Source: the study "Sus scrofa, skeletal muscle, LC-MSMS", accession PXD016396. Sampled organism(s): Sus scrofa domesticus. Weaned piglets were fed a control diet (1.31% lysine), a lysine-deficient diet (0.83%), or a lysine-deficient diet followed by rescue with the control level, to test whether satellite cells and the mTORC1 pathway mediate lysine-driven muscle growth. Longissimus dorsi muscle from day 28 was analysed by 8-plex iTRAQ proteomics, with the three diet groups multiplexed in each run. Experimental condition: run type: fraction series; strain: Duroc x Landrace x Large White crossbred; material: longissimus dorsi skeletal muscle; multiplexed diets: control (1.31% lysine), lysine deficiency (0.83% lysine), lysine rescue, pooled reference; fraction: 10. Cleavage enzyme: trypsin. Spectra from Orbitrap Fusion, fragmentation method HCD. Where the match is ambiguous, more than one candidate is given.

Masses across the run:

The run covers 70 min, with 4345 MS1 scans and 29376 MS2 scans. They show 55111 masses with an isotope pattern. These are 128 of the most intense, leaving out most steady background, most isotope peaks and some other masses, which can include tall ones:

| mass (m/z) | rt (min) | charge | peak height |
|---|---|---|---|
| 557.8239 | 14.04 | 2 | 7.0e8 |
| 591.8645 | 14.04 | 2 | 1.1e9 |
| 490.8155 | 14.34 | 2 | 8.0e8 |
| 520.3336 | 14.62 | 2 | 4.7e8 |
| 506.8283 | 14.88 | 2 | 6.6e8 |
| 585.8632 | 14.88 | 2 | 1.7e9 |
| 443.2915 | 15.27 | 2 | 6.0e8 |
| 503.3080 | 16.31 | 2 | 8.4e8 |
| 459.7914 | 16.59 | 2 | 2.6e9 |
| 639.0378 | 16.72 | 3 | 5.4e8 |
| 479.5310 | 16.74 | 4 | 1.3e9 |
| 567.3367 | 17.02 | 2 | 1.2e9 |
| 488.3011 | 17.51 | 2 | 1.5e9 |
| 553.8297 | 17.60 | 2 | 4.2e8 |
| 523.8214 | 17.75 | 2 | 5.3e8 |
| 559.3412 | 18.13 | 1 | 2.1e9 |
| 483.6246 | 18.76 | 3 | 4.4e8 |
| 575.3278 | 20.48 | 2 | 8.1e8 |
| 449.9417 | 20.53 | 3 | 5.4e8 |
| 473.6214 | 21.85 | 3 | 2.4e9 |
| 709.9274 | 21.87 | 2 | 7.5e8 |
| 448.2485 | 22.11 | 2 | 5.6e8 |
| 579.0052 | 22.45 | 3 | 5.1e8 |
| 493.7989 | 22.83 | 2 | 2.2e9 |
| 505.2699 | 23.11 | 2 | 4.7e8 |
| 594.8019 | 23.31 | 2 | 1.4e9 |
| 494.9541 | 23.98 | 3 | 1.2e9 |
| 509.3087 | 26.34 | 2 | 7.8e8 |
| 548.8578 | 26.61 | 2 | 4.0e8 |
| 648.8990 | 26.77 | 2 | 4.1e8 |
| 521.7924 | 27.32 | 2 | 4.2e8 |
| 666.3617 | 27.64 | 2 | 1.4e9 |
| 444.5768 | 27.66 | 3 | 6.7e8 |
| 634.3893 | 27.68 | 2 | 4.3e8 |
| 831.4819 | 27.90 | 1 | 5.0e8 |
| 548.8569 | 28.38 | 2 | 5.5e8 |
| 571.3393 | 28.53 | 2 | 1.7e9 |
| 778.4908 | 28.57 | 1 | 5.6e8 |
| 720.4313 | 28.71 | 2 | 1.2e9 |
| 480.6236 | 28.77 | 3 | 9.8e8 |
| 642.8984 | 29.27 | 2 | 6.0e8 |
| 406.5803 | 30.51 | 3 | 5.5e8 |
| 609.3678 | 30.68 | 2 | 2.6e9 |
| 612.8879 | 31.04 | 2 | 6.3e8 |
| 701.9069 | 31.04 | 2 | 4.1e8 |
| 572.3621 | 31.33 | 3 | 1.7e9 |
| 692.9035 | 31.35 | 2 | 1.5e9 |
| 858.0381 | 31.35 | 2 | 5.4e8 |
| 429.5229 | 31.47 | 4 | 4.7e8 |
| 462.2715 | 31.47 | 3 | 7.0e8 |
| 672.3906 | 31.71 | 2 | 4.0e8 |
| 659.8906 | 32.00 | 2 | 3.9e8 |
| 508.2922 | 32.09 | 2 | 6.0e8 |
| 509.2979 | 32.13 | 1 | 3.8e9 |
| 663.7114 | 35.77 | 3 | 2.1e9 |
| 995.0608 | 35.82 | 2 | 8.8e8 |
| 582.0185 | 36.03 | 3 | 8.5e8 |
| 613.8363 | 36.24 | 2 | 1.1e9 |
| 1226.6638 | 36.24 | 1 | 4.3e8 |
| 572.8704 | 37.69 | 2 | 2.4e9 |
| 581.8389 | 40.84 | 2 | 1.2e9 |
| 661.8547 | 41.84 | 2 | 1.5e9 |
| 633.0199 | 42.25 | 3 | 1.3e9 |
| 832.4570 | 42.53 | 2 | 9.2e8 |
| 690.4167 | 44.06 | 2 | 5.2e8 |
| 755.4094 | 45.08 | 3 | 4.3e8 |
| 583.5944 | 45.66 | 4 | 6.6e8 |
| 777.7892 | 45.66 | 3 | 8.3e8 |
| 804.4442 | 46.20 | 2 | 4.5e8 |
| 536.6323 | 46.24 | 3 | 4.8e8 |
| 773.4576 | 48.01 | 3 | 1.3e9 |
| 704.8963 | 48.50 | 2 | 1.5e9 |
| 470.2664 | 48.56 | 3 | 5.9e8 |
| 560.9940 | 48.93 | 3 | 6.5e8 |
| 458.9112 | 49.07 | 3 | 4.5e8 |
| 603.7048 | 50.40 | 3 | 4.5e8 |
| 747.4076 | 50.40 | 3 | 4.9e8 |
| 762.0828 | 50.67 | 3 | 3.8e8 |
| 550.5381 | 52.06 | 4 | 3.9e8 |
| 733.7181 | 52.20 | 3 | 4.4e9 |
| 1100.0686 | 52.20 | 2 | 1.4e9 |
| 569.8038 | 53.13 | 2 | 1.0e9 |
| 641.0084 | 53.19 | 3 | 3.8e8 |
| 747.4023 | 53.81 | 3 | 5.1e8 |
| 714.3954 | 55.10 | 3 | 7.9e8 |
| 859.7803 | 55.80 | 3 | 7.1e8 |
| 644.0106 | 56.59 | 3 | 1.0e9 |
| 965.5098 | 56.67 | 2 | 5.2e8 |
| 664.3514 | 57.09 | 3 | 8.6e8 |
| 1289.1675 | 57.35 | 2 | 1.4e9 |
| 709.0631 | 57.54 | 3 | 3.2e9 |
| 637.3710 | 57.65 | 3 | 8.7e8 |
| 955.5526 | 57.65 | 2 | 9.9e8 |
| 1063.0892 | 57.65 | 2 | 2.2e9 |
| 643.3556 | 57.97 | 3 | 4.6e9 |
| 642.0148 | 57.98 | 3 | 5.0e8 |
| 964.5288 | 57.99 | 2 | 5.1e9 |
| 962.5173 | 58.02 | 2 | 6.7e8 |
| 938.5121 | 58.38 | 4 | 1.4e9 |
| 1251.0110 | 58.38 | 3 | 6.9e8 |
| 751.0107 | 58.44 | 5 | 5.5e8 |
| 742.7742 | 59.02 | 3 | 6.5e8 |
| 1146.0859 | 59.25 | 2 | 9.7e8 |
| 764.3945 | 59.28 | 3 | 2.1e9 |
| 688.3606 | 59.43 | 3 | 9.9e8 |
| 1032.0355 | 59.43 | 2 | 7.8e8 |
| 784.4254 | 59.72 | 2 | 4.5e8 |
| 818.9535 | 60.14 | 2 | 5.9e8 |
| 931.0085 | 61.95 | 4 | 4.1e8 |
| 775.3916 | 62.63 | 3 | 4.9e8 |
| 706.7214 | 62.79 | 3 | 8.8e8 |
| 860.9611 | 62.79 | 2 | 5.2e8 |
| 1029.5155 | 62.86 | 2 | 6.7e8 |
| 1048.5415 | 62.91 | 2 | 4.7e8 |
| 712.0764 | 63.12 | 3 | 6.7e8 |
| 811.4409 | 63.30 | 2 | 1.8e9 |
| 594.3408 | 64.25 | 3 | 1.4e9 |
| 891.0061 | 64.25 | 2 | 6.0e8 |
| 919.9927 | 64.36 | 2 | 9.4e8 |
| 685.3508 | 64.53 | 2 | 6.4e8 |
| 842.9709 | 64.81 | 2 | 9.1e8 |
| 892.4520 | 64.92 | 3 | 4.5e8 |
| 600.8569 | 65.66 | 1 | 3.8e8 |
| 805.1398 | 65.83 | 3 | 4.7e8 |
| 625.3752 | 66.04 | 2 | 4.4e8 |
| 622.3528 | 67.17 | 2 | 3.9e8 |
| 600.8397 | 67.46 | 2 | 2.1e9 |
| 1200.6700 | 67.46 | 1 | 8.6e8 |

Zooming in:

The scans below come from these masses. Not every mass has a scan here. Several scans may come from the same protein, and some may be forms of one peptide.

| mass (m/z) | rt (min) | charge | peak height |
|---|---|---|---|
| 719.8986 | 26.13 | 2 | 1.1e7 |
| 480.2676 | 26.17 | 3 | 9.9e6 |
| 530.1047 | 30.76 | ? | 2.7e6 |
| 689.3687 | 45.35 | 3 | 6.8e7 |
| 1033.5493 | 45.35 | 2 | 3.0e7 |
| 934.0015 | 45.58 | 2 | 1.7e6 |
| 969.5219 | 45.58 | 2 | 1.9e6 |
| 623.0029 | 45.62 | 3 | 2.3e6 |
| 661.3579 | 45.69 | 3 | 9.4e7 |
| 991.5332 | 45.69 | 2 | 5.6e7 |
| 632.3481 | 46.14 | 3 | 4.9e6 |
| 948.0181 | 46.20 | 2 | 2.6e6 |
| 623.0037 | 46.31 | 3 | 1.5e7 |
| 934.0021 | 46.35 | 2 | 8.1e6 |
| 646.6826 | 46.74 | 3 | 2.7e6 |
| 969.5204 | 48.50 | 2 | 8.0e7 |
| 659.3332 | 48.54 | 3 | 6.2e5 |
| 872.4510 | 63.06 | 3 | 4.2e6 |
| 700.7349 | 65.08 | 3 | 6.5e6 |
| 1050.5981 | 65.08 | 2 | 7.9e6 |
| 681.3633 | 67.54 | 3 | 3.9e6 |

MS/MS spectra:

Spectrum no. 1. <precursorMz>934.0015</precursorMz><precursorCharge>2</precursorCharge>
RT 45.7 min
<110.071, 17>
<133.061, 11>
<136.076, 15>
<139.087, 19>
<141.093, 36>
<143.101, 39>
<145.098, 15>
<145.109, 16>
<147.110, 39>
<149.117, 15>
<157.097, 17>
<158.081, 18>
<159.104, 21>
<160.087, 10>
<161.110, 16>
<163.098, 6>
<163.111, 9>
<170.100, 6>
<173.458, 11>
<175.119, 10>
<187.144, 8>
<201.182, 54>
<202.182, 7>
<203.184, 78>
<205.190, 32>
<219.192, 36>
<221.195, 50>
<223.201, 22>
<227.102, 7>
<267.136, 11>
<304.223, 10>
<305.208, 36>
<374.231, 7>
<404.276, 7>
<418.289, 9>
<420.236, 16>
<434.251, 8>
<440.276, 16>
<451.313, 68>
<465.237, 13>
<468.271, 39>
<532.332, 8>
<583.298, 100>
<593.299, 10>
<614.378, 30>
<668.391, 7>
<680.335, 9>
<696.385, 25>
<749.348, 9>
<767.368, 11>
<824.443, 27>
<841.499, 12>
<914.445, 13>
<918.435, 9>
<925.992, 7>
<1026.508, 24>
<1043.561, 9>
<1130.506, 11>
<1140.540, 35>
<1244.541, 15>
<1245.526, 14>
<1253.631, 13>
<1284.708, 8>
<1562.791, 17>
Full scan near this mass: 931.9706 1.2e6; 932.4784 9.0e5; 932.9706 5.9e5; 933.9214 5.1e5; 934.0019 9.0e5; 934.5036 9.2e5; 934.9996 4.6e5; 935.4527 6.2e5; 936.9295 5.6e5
Peak annotations: 451.313 (y(1)+); 614.378 (y(2)+); 841.499 (y(4)+); 1043.561 (y(6)+); 1284.708 (y(8)+); 468.271 (b(1)+); 583.298 (b(2)+); 696.385 (b(3)+); 824.443 (b(4)+); 1026.508 (b(6)+); 1140.540 (b(7)+); 1253.631 (b(8)+); 440.276 (a(1)+); 668.391 (a(3)+); 136.076 (Y immonium); 305.208 (cleaved tag)
Top hit: (+304.21)-YDLQSDNLYK(+304.21) (possible); else (+304.21)-YDLQSDNIYK(+304.21) (possible)
The I/L forms fit the peaks equally well.

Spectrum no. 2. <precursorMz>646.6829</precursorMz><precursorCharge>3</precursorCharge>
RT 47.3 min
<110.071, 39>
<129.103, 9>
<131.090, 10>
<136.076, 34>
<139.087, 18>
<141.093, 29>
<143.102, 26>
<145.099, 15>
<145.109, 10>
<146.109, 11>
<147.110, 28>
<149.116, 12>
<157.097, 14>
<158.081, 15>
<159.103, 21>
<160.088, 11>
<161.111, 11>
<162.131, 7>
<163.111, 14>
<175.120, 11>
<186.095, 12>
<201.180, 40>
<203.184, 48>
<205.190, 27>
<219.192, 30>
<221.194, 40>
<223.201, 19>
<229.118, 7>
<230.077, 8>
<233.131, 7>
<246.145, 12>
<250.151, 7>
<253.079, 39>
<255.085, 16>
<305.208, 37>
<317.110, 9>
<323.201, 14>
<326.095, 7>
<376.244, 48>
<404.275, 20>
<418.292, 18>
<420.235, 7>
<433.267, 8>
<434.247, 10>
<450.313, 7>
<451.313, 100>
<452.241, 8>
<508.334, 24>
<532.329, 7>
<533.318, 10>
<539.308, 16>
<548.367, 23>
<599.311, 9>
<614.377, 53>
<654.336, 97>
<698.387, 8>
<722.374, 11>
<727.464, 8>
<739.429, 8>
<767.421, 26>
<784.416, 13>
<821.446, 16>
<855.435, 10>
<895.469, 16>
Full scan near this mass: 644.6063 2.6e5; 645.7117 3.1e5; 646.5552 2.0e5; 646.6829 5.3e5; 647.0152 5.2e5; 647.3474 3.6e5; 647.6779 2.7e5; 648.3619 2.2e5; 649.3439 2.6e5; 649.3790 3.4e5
Peak annotations: 451.313 (y(1)+); 614.377 (y(2)+); 727.464 (y(3)+); 376.244 (b(1)+); 539.308 (b(2)+); 654.336 (b(3)+); 767.421 (b(4)+); 895.469 (b(5)+); 136.076 (Y immonium); 305.208 (cleaved tag)
Top hit: (+304.21)-AYDLQSDNLYK(+304.21) (possible); else (+304.21)-AYDLQSDNIYK(+304.21) (possible)
The I/L forms fit the peaks equally well.

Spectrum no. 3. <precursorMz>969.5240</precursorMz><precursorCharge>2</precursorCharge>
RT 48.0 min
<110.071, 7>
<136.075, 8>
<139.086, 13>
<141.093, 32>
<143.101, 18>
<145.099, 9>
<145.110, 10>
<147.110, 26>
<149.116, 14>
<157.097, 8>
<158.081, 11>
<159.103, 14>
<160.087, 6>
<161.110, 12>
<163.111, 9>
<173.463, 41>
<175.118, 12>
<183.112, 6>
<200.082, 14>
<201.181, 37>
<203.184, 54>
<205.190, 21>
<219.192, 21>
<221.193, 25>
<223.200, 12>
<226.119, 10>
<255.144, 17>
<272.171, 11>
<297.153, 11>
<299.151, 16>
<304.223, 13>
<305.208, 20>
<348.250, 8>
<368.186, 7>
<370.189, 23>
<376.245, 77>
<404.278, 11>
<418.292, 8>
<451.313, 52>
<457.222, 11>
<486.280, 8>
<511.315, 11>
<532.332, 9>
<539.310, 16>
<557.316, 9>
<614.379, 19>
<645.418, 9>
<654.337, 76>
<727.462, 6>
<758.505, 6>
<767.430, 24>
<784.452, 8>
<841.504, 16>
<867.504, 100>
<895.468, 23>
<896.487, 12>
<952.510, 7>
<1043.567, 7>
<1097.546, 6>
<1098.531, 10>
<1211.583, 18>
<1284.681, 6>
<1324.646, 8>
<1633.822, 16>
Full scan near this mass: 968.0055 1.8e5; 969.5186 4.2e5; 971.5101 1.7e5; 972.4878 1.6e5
Peak annotations: 451.313 (y(1)+); 614.379 (y(2)+); 727.462 (y(3)+); 841.504 (y(4)+); 1043.567 (y(6)+); 376.245 (b(1)+); 539.310 (b(2)+); 654.337 (b(3)+); 767.430 (b(4)+); 895.468 (b(5)+); 1097.546 (b(7)+); 1211.583 (b(8)+); 1324.646 (b(9)+); 348.250 (a(1)+); 511.315 (a(2)+); 136.075 (Y immonium)
Top hit: (+304.21)-AYDLQSDNLYK(+304.21) (possible); else (+304.21)-AYDLQSDNIYK(+304.21) (possible)
The I/L forms fit the peaks equally well.

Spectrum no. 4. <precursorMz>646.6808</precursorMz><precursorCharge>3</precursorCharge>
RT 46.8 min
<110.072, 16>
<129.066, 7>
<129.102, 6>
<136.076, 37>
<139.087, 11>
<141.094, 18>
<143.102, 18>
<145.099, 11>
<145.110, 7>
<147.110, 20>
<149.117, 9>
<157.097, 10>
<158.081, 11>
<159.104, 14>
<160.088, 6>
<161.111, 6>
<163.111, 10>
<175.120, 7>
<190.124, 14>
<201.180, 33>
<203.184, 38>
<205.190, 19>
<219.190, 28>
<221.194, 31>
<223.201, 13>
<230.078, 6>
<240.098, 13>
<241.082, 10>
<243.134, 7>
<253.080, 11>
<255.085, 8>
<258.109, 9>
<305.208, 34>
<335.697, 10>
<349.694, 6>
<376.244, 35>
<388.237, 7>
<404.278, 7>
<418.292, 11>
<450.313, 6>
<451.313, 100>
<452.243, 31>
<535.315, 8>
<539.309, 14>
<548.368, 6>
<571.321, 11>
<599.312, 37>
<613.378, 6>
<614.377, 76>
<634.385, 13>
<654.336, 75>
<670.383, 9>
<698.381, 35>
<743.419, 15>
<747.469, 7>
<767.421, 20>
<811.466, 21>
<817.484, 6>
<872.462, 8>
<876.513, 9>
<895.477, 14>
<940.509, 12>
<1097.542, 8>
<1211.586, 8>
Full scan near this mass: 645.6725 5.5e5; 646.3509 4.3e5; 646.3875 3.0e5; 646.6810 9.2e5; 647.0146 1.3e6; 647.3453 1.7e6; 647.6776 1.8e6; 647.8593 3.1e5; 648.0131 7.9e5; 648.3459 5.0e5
Peak annotations: 451.313 (y(1)+); 614.377 (y(2)+); 376.244 (b(1)+); 539.309 (b(2)+); 654.336 (b(3)+); 767.421 (b(4)+); 895.477 (b(5)+); 1097.542 (b(7)+); 1211.586 (b(8)+); 136.076 (Y immonium)
Top hit: (+304.21)-AYDLQSDNLYK(+304.21) (possible); else (+304.21)-AYDLQSDNIYK(+304.21) (possible)
The I/L forms fit the peaks equally well.

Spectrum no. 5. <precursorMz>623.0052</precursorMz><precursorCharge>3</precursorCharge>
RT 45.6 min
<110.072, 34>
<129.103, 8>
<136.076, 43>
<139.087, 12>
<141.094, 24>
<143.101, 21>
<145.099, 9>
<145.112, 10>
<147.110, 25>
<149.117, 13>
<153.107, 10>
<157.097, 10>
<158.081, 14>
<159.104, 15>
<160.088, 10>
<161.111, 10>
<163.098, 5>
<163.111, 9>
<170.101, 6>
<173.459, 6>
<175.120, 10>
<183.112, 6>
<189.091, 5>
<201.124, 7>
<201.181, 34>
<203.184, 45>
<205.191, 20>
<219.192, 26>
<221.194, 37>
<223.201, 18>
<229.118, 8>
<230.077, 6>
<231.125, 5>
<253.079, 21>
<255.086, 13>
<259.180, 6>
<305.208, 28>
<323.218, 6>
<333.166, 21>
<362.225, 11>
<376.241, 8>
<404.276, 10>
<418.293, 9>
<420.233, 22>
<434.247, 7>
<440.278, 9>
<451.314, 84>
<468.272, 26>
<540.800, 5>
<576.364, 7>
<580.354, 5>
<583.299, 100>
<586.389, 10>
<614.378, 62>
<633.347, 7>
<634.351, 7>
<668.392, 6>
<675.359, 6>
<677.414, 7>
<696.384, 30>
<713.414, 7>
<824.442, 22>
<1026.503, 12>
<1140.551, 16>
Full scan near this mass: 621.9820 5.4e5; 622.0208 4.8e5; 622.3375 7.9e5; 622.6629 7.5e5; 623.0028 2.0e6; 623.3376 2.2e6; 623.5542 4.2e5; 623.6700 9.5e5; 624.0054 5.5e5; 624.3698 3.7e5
Peak annotations: 451.314 (y(1)+); 614.378 (y(2)+); 468.272 (b(1)+); 583.299 (b(2)+); 696.384 (b(3)+); 824.442 (b(4)+); 1026.503 (b(6)+); 1140.551 (b(7)+); 634.351 (y(8)-NH3++); 440.278 (a(1)+); 668.392 (a(3)+); 136.076 (Y immonium)
Top hit: (+304.21)-YDLQSDNLYK(+304.21) (possible); else (+304.21)-YDLQSDNIYK(+304.21) (possible)
The I/L forms fit the peaks equally well.

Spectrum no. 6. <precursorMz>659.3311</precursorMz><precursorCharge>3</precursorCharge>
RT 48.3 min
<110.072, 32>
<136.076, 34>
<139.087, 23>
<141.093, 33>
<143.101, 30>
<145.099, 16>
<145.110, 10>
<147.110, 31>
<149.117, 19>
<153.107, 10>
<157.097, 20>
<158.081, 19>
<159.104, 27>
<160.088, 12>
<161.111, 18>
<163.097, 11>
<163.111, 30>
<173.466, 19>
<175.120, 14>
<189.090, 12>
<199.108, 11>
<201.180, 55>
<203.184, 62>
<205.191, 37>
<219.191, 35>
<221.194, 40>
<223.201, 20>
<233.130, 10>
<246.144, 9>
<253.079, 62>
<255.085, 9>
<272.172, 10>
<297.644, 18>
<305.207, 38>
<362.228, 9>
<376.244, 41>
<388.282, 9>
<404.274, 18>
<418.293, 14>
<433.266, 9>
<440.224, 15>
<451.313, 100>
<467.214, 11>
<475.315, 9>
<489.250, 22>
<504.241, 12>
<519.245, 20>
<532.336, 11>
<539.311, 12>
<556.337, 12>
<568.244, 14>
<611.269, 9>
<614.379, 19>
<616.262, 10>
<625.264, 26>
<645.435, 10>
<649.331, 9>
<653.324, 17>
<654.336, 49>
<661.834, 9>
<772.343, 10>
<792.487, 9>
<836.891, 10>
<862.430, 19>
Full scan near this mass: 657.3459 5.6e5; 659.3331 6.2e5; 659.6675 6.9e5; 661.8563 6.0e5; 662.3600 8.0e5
Peak annotations: 451.313 (y(1)+); 614.379 (y(2)+); 661.834 (y(8)++); 376.244 (b(1)+); 539.311 (b(2)+); 654.336 (b(3)+); 653.324 (parent-H2O+++); 136.076 (Y immonium)
Top hit: (+304.21)-AYDLQSDNLYK(+304.21), carrying a calcium ion in place of two protons (+37.947 Da) at an undetermined site (possible); else (+304.21)-AYDLQSDNIYK(+304.21) + a calcium ion in place of two protons (+37.947 Da) (site open) (possible)
The I/L forms fit the peaks equally well.

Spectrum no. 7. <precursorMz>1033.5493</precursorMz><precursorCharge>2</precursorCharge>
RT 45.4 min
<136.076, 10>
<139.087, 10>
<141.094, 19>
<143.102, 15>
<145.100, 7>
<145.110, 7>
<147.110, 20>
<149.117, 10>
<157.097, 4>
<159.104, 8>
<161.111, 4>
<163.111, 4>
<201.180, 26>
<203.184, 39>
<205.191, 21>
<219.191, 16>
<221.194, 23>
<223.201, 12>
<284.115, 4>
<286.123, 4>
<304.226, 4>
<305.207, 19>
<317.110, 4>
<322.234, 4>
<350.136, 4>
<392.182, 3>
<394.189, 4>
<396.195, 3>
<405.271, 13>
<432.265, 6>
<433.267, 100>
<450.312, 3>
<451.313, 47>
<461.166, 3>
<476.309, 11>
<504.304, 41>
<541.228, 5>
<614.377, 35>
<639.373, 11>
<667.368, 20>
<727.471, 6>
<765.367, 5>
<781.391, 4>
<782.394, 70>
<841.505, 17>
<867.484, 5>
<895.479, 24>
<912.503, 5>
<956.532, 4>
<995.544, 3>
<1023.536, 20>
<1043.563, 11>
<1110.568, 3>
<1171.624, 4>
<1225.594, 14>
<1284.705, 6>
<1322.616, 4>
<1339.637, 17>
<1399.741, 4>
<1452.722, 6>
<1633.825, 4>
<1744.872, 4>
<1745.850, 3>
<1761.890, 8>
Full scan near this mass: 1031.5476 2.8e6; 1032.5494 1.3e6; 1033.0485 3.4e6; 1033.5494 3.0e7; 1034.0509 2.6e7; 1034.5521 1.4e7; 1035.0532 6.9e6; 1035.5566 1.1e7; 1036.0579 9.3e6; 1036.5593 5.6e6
Peak annotations: 451.313 (y(1)+); 614.377 (y(2)+); 841.505 (y(4)+); 956.532 (y(5)+); 1043.563 (y(6)+); 1171.624 (y(7)+); 1284.705 (y(8)+); 1399.741 (y(9)+); 1633.825 (y(11)+); 433.267 (b(1)+); 504.304 (b(2)+); 667.368 (b(3)+); 782.394 (b(4)+); 895.479 (b(5)+); 1023.536 (b(6)+); 1110.568 (b(7)+); 1225.594 (b(8)+); 1339.637 (b(9)+); 1452.722 (b(10)+); 765.367 (b(4)-NH3+); 1322.616 (b(9)-NH3+); 405.271 (a(1)+); 476.309 (a(2)+); 639.373 (a(3)+); 867.484 (a(5)+); 995.544 (a(6)+); 317.110 (internal-SDN); 350.136 (internal-AYD); 392.182 (internal-YDL); 136.076 (Y immonium)
Top hit: (+304.21)-QAYDLQSDNIYK(+304.21) (confident)

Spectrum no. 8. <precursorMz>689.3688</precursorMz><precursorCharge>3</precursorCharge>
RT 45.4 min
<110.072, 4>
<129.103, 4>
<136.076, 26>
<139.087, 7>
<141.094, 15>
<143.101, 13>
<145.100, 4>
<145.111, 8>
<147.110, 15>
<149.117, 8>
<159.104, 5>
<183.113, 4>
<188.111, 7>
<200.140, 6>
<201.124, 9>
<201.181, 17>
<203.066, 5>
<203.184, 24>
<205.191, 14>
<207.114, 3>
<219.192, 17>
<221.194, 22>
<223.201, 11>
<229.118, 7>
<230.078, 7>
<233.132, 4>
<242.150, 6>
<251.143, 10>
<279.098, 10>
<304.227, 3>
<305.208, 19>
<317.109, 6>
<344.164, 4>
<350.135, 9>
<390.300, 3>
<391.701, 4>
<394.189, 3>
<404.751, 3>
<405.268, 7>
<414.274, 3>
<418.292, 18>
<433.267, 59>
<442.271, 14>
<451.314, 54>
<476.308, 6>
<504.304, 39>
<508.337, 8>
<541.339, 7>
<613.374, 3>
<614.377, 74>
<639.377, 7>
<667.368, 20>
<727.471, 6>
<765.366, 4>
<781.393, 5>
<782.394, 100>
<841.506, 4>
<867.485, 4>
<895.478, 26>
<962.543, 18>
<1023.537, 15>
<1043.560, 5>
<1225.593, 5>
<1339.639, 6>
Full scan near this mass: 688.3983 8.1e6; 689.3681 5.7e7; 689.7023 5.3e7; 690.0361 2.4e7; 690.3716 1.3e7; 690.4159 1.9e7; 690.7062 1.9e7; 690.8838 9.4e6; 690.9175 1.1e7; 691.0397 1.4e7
The same neutral mass as scan 7, in a different charge state and at about the same time. Recurring here: scan 7's b(5)+, b(6)+, b(8)+, b(9)+, y(1)+, y(2)+, y(4)+ and y(6)+.
Peak annotations: 451.314 (y(1)+); 614.377 (y(2)+); 841.506 (y(4)+); 1043.560 (y(6)+); 433.267 (b(1)+); 504.304 (b(2)+); 667.368 (b(3)+); 782.394 (b(4)+); 895.478 (b(5)+); 1023.537 (b(6)+); 1225.593 (b(8)+); 1339.639 (b(9)+); 765.366 (b(4)-NH3+); 476.308 (a(2)+); 639.377 (a(3)+); 867.485 (a(5)+); 201.124 (internal-DL-CO); 203.066 (internal-SD); 229.118 (internal-DL); 230.078 (internal-DN); 242.150 (internal-LQ); 279.098 (internal-YD); 317.109 (internal-SDN); 350.135 (internal-AYD); 136.076 (Y immonium)
Top hit: (+304.21)-QAYDLQSDNIYK(+304.21) (confident)

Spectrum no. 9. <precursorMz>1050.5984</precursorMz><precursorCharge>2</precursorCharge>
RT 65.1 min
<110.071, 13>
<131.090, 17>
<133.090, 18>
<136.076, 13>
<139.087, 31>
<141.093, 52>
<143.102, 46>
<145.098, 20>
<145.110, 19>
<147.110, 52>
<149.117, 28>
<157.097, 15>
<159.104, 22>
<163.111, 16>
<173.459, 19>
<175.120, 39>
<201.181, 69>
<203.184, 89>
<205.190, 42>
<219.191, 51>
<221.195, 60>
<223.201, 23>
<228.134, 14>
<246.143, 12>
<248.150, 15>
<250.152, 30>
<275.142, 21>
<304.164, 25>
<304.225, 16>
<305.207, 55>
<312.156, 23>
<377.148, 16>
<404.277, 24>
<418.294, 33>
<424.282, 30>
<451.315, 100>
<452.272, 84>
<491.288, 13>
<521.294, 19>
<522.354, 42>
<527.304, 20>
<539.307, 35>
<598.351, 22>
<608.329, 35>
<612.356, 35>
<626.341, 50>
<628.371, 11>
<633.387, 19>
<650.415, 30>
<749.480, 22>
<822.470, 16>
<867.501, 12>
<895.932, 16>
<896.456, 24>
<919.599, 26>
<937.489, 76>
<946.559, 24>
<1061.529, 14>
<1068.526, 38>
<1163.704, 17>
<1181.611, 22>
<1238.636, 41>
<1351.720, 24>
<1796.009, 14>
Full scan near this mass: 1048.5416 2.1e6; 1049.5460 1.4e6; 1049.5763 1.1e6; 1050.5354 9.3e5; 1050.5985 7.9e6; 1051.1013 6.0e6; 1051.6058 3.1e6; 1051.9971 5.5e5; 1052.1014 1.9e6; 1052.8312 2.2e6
Peak annotations: 451.315 (y(1)+); 522.354 (y(2)+); 650.415 (y(3)+); 749.480 (y(4)+); 1163.704 (y(8)+); 452.272 (b(1)+); 539.307 (b(2)+); 626.341 (b(3)+); 822.470 (b(5)+); 937.489 (b(6)+); 1068.526 (b(7)+); 1181.611 (b(8)+); 1238.636 (b(9)+); 1351.720 (b(10)+); 633.387 (y(3)-NH3+); 521.294 (b(2)-H2O+); 608.329 (b(3)-H2O+); 424.282 (a(1)+); 598.351 (a(3)+); 312.156 (internal-PVD)
Top hit: (+304.21)-FSSPVDMLGLVQAK(+304.21) (confident)

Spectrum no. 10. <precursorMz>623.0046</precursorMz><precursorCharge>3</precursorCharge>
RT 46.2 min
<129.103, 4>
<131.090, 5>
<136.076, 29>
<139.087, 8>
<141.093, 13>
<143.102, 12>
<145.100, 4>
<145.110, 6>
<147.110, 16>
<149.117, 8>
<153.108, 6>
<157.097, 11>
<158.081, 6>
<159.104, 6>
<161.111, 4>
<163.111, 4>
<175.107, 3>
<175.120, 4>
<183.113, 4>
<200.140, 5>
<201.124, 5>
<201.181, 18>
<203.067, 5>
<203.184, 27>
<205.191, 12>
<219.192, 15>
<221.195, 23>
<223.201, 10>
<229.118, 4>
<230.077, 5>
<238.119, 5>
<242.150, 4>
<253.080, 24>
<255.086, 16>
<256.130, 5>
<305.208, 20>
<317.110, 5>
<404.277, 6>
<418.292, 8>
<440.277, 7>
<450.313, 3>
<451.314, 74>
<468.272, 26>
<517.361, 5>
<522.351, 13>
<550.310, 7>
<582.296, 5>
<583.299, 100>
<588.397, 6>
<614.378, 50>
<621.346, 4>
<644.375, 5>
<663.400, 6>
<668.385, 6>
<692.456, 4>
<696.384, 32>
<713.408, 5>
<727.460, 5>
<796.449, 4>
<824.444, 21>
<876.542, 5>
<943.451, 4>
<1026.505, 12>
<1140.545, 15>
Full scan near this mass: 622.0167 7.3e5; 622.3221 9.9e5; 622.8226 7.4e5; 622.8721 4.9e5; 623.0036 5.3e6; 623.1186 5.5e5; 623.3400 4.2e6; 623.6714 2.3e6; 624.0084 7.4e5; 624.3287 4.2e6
Peak annotations: 451.314 (y(1)+); 614.378 (y(2)+); 727.460 (y(3)+); 468.272 (b(1)+); 583.299 (b(2)+); 696.384 (b(3)+); 824.444 (b(4)+); 1026.505 (b(6)+); 1140.545 (b(7)+); 440.277 (a(1)+); 668.385 (a(3)+); 796.449 (a(4)+); 201.124 (internal-DL-CO); 203.067 (internal-SD); 229.118 (internal-DL); 230.077 (internal-DN); 242.150 (internal-LQ); 317.110 (internal-SDN); 136.076 (Y immonium)
Top hit: (+304.21)-YDLQSDNLYK(+304.21) (possible); else (+304.21)-YDLQSDNIYK(+304.21) (possible)
The I/L forms fit the peaks equally well.

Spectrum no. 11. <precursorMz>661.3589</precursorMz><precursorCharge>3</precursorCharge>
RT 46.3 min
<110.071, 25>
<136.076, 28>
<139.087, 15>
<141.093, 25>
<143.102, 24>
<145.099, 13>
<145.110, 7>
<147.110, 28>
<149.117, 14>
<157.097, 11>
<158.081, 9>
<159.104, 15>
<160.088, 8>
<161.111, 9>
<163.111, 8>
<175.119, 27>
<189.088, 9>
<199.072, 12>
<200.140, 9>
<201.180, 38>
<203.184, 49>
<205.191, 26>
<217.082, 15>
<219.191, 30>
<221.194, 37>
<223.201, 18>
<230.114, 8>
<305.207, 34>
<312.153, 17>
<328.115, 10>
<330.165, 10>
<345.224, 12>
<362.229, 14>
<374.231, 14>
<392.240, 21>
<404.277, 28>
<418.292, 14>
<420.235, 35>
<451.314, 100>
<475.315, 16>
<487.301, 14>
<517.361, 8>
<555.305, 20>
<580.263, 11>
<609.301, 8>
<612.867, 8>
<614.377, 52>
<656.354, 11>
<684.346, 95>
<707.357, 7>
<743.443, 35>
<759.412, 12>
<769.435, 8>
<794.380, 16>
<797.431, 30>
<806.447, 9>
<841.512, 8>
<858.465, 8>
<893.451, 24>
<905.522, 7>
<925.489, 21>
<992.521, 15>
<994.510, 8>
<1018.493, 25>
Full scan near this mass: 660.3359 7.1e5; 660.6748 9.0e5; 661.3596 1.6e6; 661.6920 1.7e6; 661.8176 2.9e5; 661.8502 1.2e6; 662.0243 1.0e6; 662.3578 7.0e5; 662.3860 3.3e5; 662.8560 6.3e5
Peak annotations: 451.314 (y(1)+); 614.377 (y(2)+); 841.512 (y(4)+); 392.240 (b(1)+); 555.305 (b(2)+); 684.346 (b(3)+); 797.431 (b(4)+); 925.489 (b(5)+); 994.510 (b(6)-H2O+); 656.354 (a(3)+); 769.435 (a(4)+); 136.076 (Y immonium)
Top hit: (+304.21)-SYELQSENLYK(+304.21) (confident)

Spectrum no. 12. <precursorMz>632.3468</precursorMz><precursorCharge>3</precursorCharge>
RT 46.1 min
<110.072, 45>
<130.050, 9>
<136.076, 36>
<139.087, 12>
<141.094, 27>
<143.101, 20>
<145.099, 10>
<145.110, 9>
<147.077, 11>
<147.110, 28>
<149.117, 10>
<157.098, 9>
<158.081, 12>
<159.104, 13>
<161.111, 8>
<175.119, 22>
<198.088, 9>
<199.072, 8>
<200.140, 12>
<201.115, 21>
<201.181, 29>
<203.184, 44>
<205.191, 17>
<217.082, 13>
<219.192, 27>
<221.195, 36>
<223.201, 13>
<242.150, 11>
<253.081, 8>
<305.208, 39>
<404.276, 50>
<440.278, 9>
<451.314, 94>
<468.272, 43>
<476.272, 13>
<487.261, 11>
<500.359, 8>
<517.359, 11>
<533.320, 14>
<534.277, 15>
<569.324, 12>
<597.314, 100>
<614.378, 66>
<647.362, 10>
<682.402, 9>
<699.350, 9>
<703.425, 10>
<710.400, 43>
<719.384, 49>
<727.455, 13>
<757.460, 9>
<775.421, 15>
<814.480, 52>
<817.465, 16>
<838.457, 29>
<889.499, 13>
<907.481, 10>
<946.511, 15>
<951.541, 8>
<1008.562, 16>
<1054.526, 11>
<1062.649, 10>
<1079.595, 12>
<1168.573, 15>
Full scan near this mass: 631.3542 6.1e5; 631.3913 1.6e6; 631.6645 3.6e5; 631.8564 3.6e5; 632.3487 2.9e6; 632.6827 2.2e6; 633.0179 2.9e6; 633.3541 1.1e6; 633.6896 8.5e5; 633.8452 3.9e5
Relative to scan 11, the neutral mass is about 87.04 Da lighter. The peaks in common include that scan's y(1)+ and y(2)+. Shifted by that mass: that scan's b(2)+ to 468.272 (b(1)+ here), b(3)+ to 597.314 (b(2)+ here), b(4)+ to 710.400 (b(3)+ here), b(5)+ to 838.457 (b(4)+ here).
Peak annotations: 451.314 (y(1)+); 614.378 (y(2)+); 727.455 (y(3)+); 468.272 (b(1)+); 597.314 (b(2)+); 710.400 (b(3)+); 838.457 (b(4)+); 1054.526 (b(6)+); 1168.573 (b(7)+); 907.481 (b(5)-H2O+); 440.278 (a(1)+); 569.324 (a(2)+); 682.402 (a(3)+); 136.076 (Y immonium); 305.208 (cleaved tag)
Top hit: (+304.21)-YELQSENLYK(+304.21) (confident)

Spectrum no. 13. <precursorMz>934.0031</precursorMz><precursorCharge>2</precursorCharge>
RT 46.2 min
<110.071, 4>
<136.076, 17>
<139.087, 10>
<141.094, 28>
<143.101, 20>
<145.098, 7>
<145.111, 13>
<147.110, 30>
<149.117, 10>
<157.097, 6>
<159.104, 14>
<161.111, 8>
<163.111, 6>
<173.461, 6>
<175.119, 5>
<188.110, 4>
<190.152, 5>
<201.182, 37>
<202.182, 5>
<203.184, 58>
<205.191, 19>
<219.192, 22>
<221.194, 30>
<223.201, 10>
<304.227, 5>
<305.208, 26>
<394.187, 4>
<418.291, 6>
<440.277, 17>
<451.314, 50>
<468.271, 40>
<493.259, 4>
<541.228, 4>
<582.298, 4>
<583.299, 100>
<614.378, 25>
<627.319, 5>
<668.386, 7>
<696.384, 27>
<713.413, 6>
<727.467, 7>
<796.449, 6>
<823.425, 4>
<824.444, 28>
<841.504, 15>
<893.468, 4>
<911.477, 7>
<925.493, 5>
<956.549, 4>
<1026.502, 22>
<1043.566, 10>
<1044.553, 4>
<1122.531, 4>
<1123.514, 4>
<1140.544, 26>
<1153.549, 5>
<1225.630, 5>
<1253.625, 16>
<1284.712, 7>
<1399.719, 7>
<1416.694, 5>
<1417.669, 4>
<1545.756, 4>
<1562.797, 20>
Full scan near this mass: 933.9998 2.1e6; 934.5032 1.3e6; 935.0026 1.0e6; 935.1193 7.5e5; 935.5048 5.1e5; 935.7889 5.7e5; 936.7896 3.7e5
Peak annotations: 451.314 (y(1)+); 614.378 (y(2)+); 727.467 (y(3)+); 841.504 (y(4)+); 956.549 (y(5)+); 1043.566 (y(6)+); 1284.712 (y(8)+); 1399.719 (y(9)+); 468.271 (b(1)+); 583.299 (b(2)+); 696.384 (b(3)+); 824.444 (b(4)+); 911.477 (b(5)+); 1026.502 (b(6)+); 1140.544 (b(7)+); 1253.625 (b(8)+); 1416.694 (b(9)+); 893.468 (b(5)-H2O+); 1122.531 (b(7)-H2O+); 1123.514 (b(7)-NH3+); 440.277 (a(1)+); 668.386 (a(3)+); 796.449 (a(4)+); 1225.630 (a(8)+); 925.493 (parent-NH3++); 136.076 (Y immonium)
Top hit: (+304.21)-YDLQSDNLYK(+304.21) (possible); else (+304.21)-YDLQSDNIYK(+304.21) (possible)
The I/L forms fit the peaks equally well.

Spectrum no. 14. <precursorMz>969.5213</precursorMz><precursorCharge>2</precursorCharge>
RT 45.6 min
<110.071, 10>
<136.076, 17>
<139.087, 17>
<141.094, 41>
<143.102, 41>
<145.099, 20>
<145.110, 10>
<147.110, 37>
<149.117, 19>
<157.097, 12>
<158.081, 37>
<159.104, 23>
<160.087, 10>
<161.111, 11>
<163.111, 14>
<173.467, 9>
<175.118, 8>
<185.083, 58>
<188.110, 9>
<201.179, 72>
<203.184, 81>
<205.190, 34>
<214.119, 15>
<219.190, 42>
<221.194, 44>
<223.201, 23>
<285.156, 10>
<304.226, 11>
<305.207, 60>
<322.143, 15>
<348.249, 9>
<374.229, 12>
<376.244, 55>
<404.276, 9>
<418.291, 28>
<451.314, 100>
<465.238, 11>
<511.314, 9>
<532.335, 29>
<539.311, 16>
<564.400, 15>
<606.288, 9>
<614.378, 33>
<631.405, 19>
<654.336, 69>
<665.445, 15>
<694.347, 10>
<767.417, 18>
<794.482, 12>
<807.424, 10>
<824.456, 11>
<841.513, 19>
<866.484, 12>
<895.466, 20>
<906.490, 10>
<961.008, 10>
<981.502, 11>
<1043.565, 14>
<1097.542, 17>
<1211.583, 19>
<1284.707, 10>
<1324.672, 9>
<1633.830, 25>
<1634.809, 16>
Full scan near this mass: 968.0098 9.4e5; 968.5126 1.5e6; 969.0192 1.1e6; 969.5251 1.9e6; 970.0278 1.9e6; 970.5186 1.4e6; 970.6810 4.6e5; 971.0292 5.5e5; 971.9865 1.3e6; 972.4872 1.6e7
Peak annotations: 451.314 (y(1)+); 614.378 (y(2)+); 841.513 (y(4)+); 1043.565 (y(6)+); 1284.707 (y(8)+); 376.244 (b(1)+); 539.311 (b(2)+); 654.336 (b(3)+); 767.417 (b(4)+); 895.466 (b(5)+); 1097.542 (b(7)+); 1211.583 (b(8)+); 1324.672 (b(9)+); 348.249 (a(1)+); 511.314 (a(2)+); 961.008 (parent-NH3++); 136.076 (Y immonium)
Top hit: (+304.21)-AYDLQSDNLYK(+304.21) (possible); else (+304.21)-AYDLQSDNIYK(+304.21) (possible)
The I/L forms fit the peaks equally well.

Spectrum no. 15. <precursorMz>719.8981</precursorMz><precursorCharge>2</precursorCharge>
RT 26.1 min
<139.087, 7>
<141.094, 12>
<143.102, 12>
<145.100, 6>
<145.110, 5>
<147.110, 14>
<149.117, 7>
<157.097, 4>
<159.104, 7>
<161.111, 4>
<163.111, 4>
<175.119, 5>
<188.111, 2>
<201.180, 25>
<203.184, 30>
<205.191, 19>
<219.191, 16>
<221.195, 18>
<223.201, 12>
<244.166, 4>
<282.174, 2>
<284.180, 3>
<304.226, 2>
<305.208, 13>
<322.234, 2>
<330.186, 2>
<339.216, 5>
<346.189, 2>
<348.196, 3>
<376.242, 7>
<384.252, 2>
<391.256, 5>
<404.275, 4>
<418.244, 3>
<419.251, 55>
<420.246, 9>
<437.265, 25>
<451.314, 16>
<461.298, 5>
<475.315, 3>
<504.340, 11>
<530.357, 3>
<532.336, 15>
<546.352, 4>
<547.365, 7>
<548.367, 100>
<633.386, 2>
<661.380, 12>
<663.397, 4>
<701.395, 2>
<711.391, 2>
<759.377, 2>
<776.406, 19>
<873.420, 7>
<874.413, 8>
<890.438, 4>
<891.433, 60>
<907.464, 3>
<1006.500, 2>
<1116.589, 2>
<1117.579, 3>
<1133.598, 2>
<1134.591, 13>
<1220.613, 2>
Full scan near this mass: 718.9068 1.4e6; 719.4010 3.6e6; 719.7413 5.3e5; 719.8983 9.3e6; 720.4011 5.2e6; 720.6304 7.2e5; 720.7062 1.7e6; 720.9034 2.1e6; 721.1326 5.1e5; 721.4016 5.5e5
Peak annotations: 451.314 (y(1)+); 548.367 (y(2)+); 663.397 (y(3)+); 907.464 (y(5)+); 419.251 (b(1)+); 532.336 (b(2)+); 661.380 (b(3)+); 776.406 (b(4)+); 891.433 (b(5)+); 530.357 (y(2)-H2O+); 890.438 (y(5)-NH3+); 759.377 (b(4)-NH3+); 873.420 (b(5)-H2O+); 874.413 (b(5)-NH3+); 391.256 (a(1)+); 504.340 (a(2)+); 633.386 (a(3)+); 711.391 (parent-NH3++)
Top hit: (+304.21)-NIEDDPK(+304.21) (confident)

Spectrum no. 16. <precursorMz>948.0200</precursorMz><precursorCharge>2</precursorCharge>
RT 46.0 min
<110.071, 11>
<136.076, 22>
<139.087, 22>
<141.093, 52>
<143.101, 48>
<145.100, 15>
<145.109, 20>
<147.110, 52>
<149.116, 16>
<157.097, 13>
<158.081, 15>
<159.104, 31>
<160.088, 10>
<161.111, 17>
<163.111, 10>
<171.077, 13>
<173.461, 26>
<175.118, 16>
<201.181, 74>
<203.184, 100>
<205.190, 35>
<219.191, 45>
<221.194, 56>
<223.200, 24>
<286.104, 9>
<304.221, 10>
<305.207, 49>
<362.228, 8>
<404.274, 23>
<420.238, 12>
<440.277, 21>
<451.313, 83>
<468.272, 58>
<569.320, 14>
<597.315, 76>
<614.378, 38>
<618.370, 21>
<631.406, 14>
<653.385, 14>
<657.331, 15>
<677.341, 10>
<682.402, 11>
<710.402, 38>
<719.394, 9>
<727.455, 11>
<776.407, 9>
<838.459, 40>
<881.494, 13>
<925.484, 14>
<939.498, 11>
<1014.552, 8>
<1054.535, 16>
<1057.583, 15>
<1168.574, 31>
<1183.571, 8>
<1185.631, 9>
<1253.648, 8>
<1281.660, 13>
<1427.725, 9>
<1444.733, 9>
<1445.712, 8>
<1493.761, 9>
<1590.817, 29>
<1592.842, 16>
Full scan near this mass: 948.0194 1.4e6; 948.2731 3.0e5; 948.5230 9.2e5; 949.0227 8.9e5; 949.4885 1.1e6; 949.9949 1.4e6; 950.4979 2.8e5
The same neutral mass as scan 12, in a different charge state and at about the same time. The peaks in common include that scan's b(2)+, b(3)+, b(4)+, b(6)+, b(7)+, y(1)+, y(2)+ and y(3)+.
Peak annotations: 451.313 (y(1)+); 614.378 (y(2)+); 727.455 (y(3)+); 1057.583 (y(6)+); 1185.631 (y(7)+); 468.272 (b(1)+); 597.315 (b(2)+); 710.402 (b(3)+); 838.459 (b(4)+); 925.484 (b(5)+); 1054.535 (b(6)+); 1168.574 (b(7)+); 1281.660 (b(8)+); 1444.733 (b(9)+); 1427.725 (b(9)-NH3+); 440.277 (a(1)+); 569.320 (a(2)+); 682.402 (a(3)+); 939.498 (parent-NH3++); 136.076 (Y immonium)
Top hit: (+304.21)-YELQSENLYK(+304.21) (confident)

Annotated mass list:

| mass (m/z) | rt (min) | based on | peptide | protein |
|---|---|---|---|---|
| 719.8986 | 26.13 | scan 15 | (+304.21)-NIEDDPK(+304.21) | Nebulin isoform 3 (A0A481BBQ7) |
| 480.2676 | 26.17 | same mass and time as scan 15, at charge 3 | (+304.21)-NIEDDPK(+304.21) | Nebulin isoform 3 (A0A481BBQ7) |
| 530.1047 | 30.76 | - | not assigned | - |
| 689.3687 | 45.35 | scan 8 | (+304.21)-QAYDLQSDNIYK(+304.21) | Nebulin isoform 3 (A0A481BBQ7) |
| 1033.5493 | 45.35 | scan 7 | (+304.21)-QAYDLQSDNIYK(+304.21) | Nebulin isoform 3 (A0A481BBQ7) |
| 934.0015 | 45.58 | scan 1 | (+304.21)-YDLQSDNLYK(+304.21) (I or L uncertain) | Nebulin isoform 3 (A0A481BBQ7) |
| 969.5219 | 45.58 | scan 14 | (+304.21)-AYDLQSDNLYK(+304.21) (I or L uncertain) | Nebulin isoform 3 (A0A481BBQ7) |
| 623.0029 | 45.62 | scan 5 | (+304.21)-YDLQSDNLYK(+304.21) (I or L uncertain) | Nebulin isoform 3 (A0A481BBQ7) |
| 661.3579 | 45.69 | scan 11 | (+304.21)-SYELQSENLYK(+304.21) | Nebulin isoform 3 (A0A481BBQ7) |
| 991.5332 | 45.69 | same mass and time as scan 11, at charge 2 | (+304.21)-SYELQSENLYK(+304.21) | Nebulin isoform 3 (A0A481BBQ7) |
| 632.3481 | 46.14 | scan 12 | (+304.21)-YELQSENLYK(+304.21) | Nebulin isoform 3 (A0A481BBQ7) |
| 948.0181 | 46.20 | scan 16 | (+304.21)-YELQSENLYK(+304.21) | Nebulin isoform 3 (A0A481BBQ7) |
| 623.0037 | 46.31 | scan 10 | (+304.21)-YDLQSDNLYK(+304.21) (I or L uncertain) | Nebulin isoform 3 (A0A481BBQ7) |
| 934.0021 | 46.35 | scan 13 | (+304.21)-YDLQSDNLYK(+304.21) (I or L uncertain) | Nebulin isoform 3 (A0A481BBQ7) |
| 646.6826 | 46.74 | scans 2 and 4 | (+304.21)-AYDLQSDNLYK(+304.21) (I or L uncertain) | Nebulin isoform 3 (A0A481BBQ7) |
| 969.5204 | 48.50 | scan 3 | (+304.21)-AYDLQSDNLYK(+304.21) (I or L uncertain) | Nebulin isoform 3 (A0A481BBQ7) |
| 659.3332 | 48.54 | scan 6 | (+304.21)-AYDLQSDNLYK(+304.21) and a calcium ion in place of two protons (+37.947 Da), position not fixed by the fragments (I or L uncertain) | Nebulin isoform 3 (A0A481BBQ7) |
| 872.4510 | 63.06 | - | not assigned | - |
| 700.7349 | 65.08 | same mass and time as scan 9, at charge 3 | (+304.21)-FSSPVDMLGLVQAK(+304.21) | Nebulin isoform 3 (A0A481BBQ7) |
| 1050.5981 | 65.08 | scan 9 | (+304.21)-FSSPVDMLGLVQAK(+304.21) | Nebulin isoform 3 (A0A481BBQ7) |
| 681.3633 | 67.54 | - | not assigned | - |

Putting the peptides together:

- Scans 1, 2, 3, 4, 5, 6, 7, 8, 9, 10, 11, 12, 13, 14, 15 and 16: 7 peptides of Nebulin isoform 3 (A0A481BBQ7). These scans cover residues 2374-2384, 2538-2544, 2571-2584 and 2616-2627 of its 6704 residues.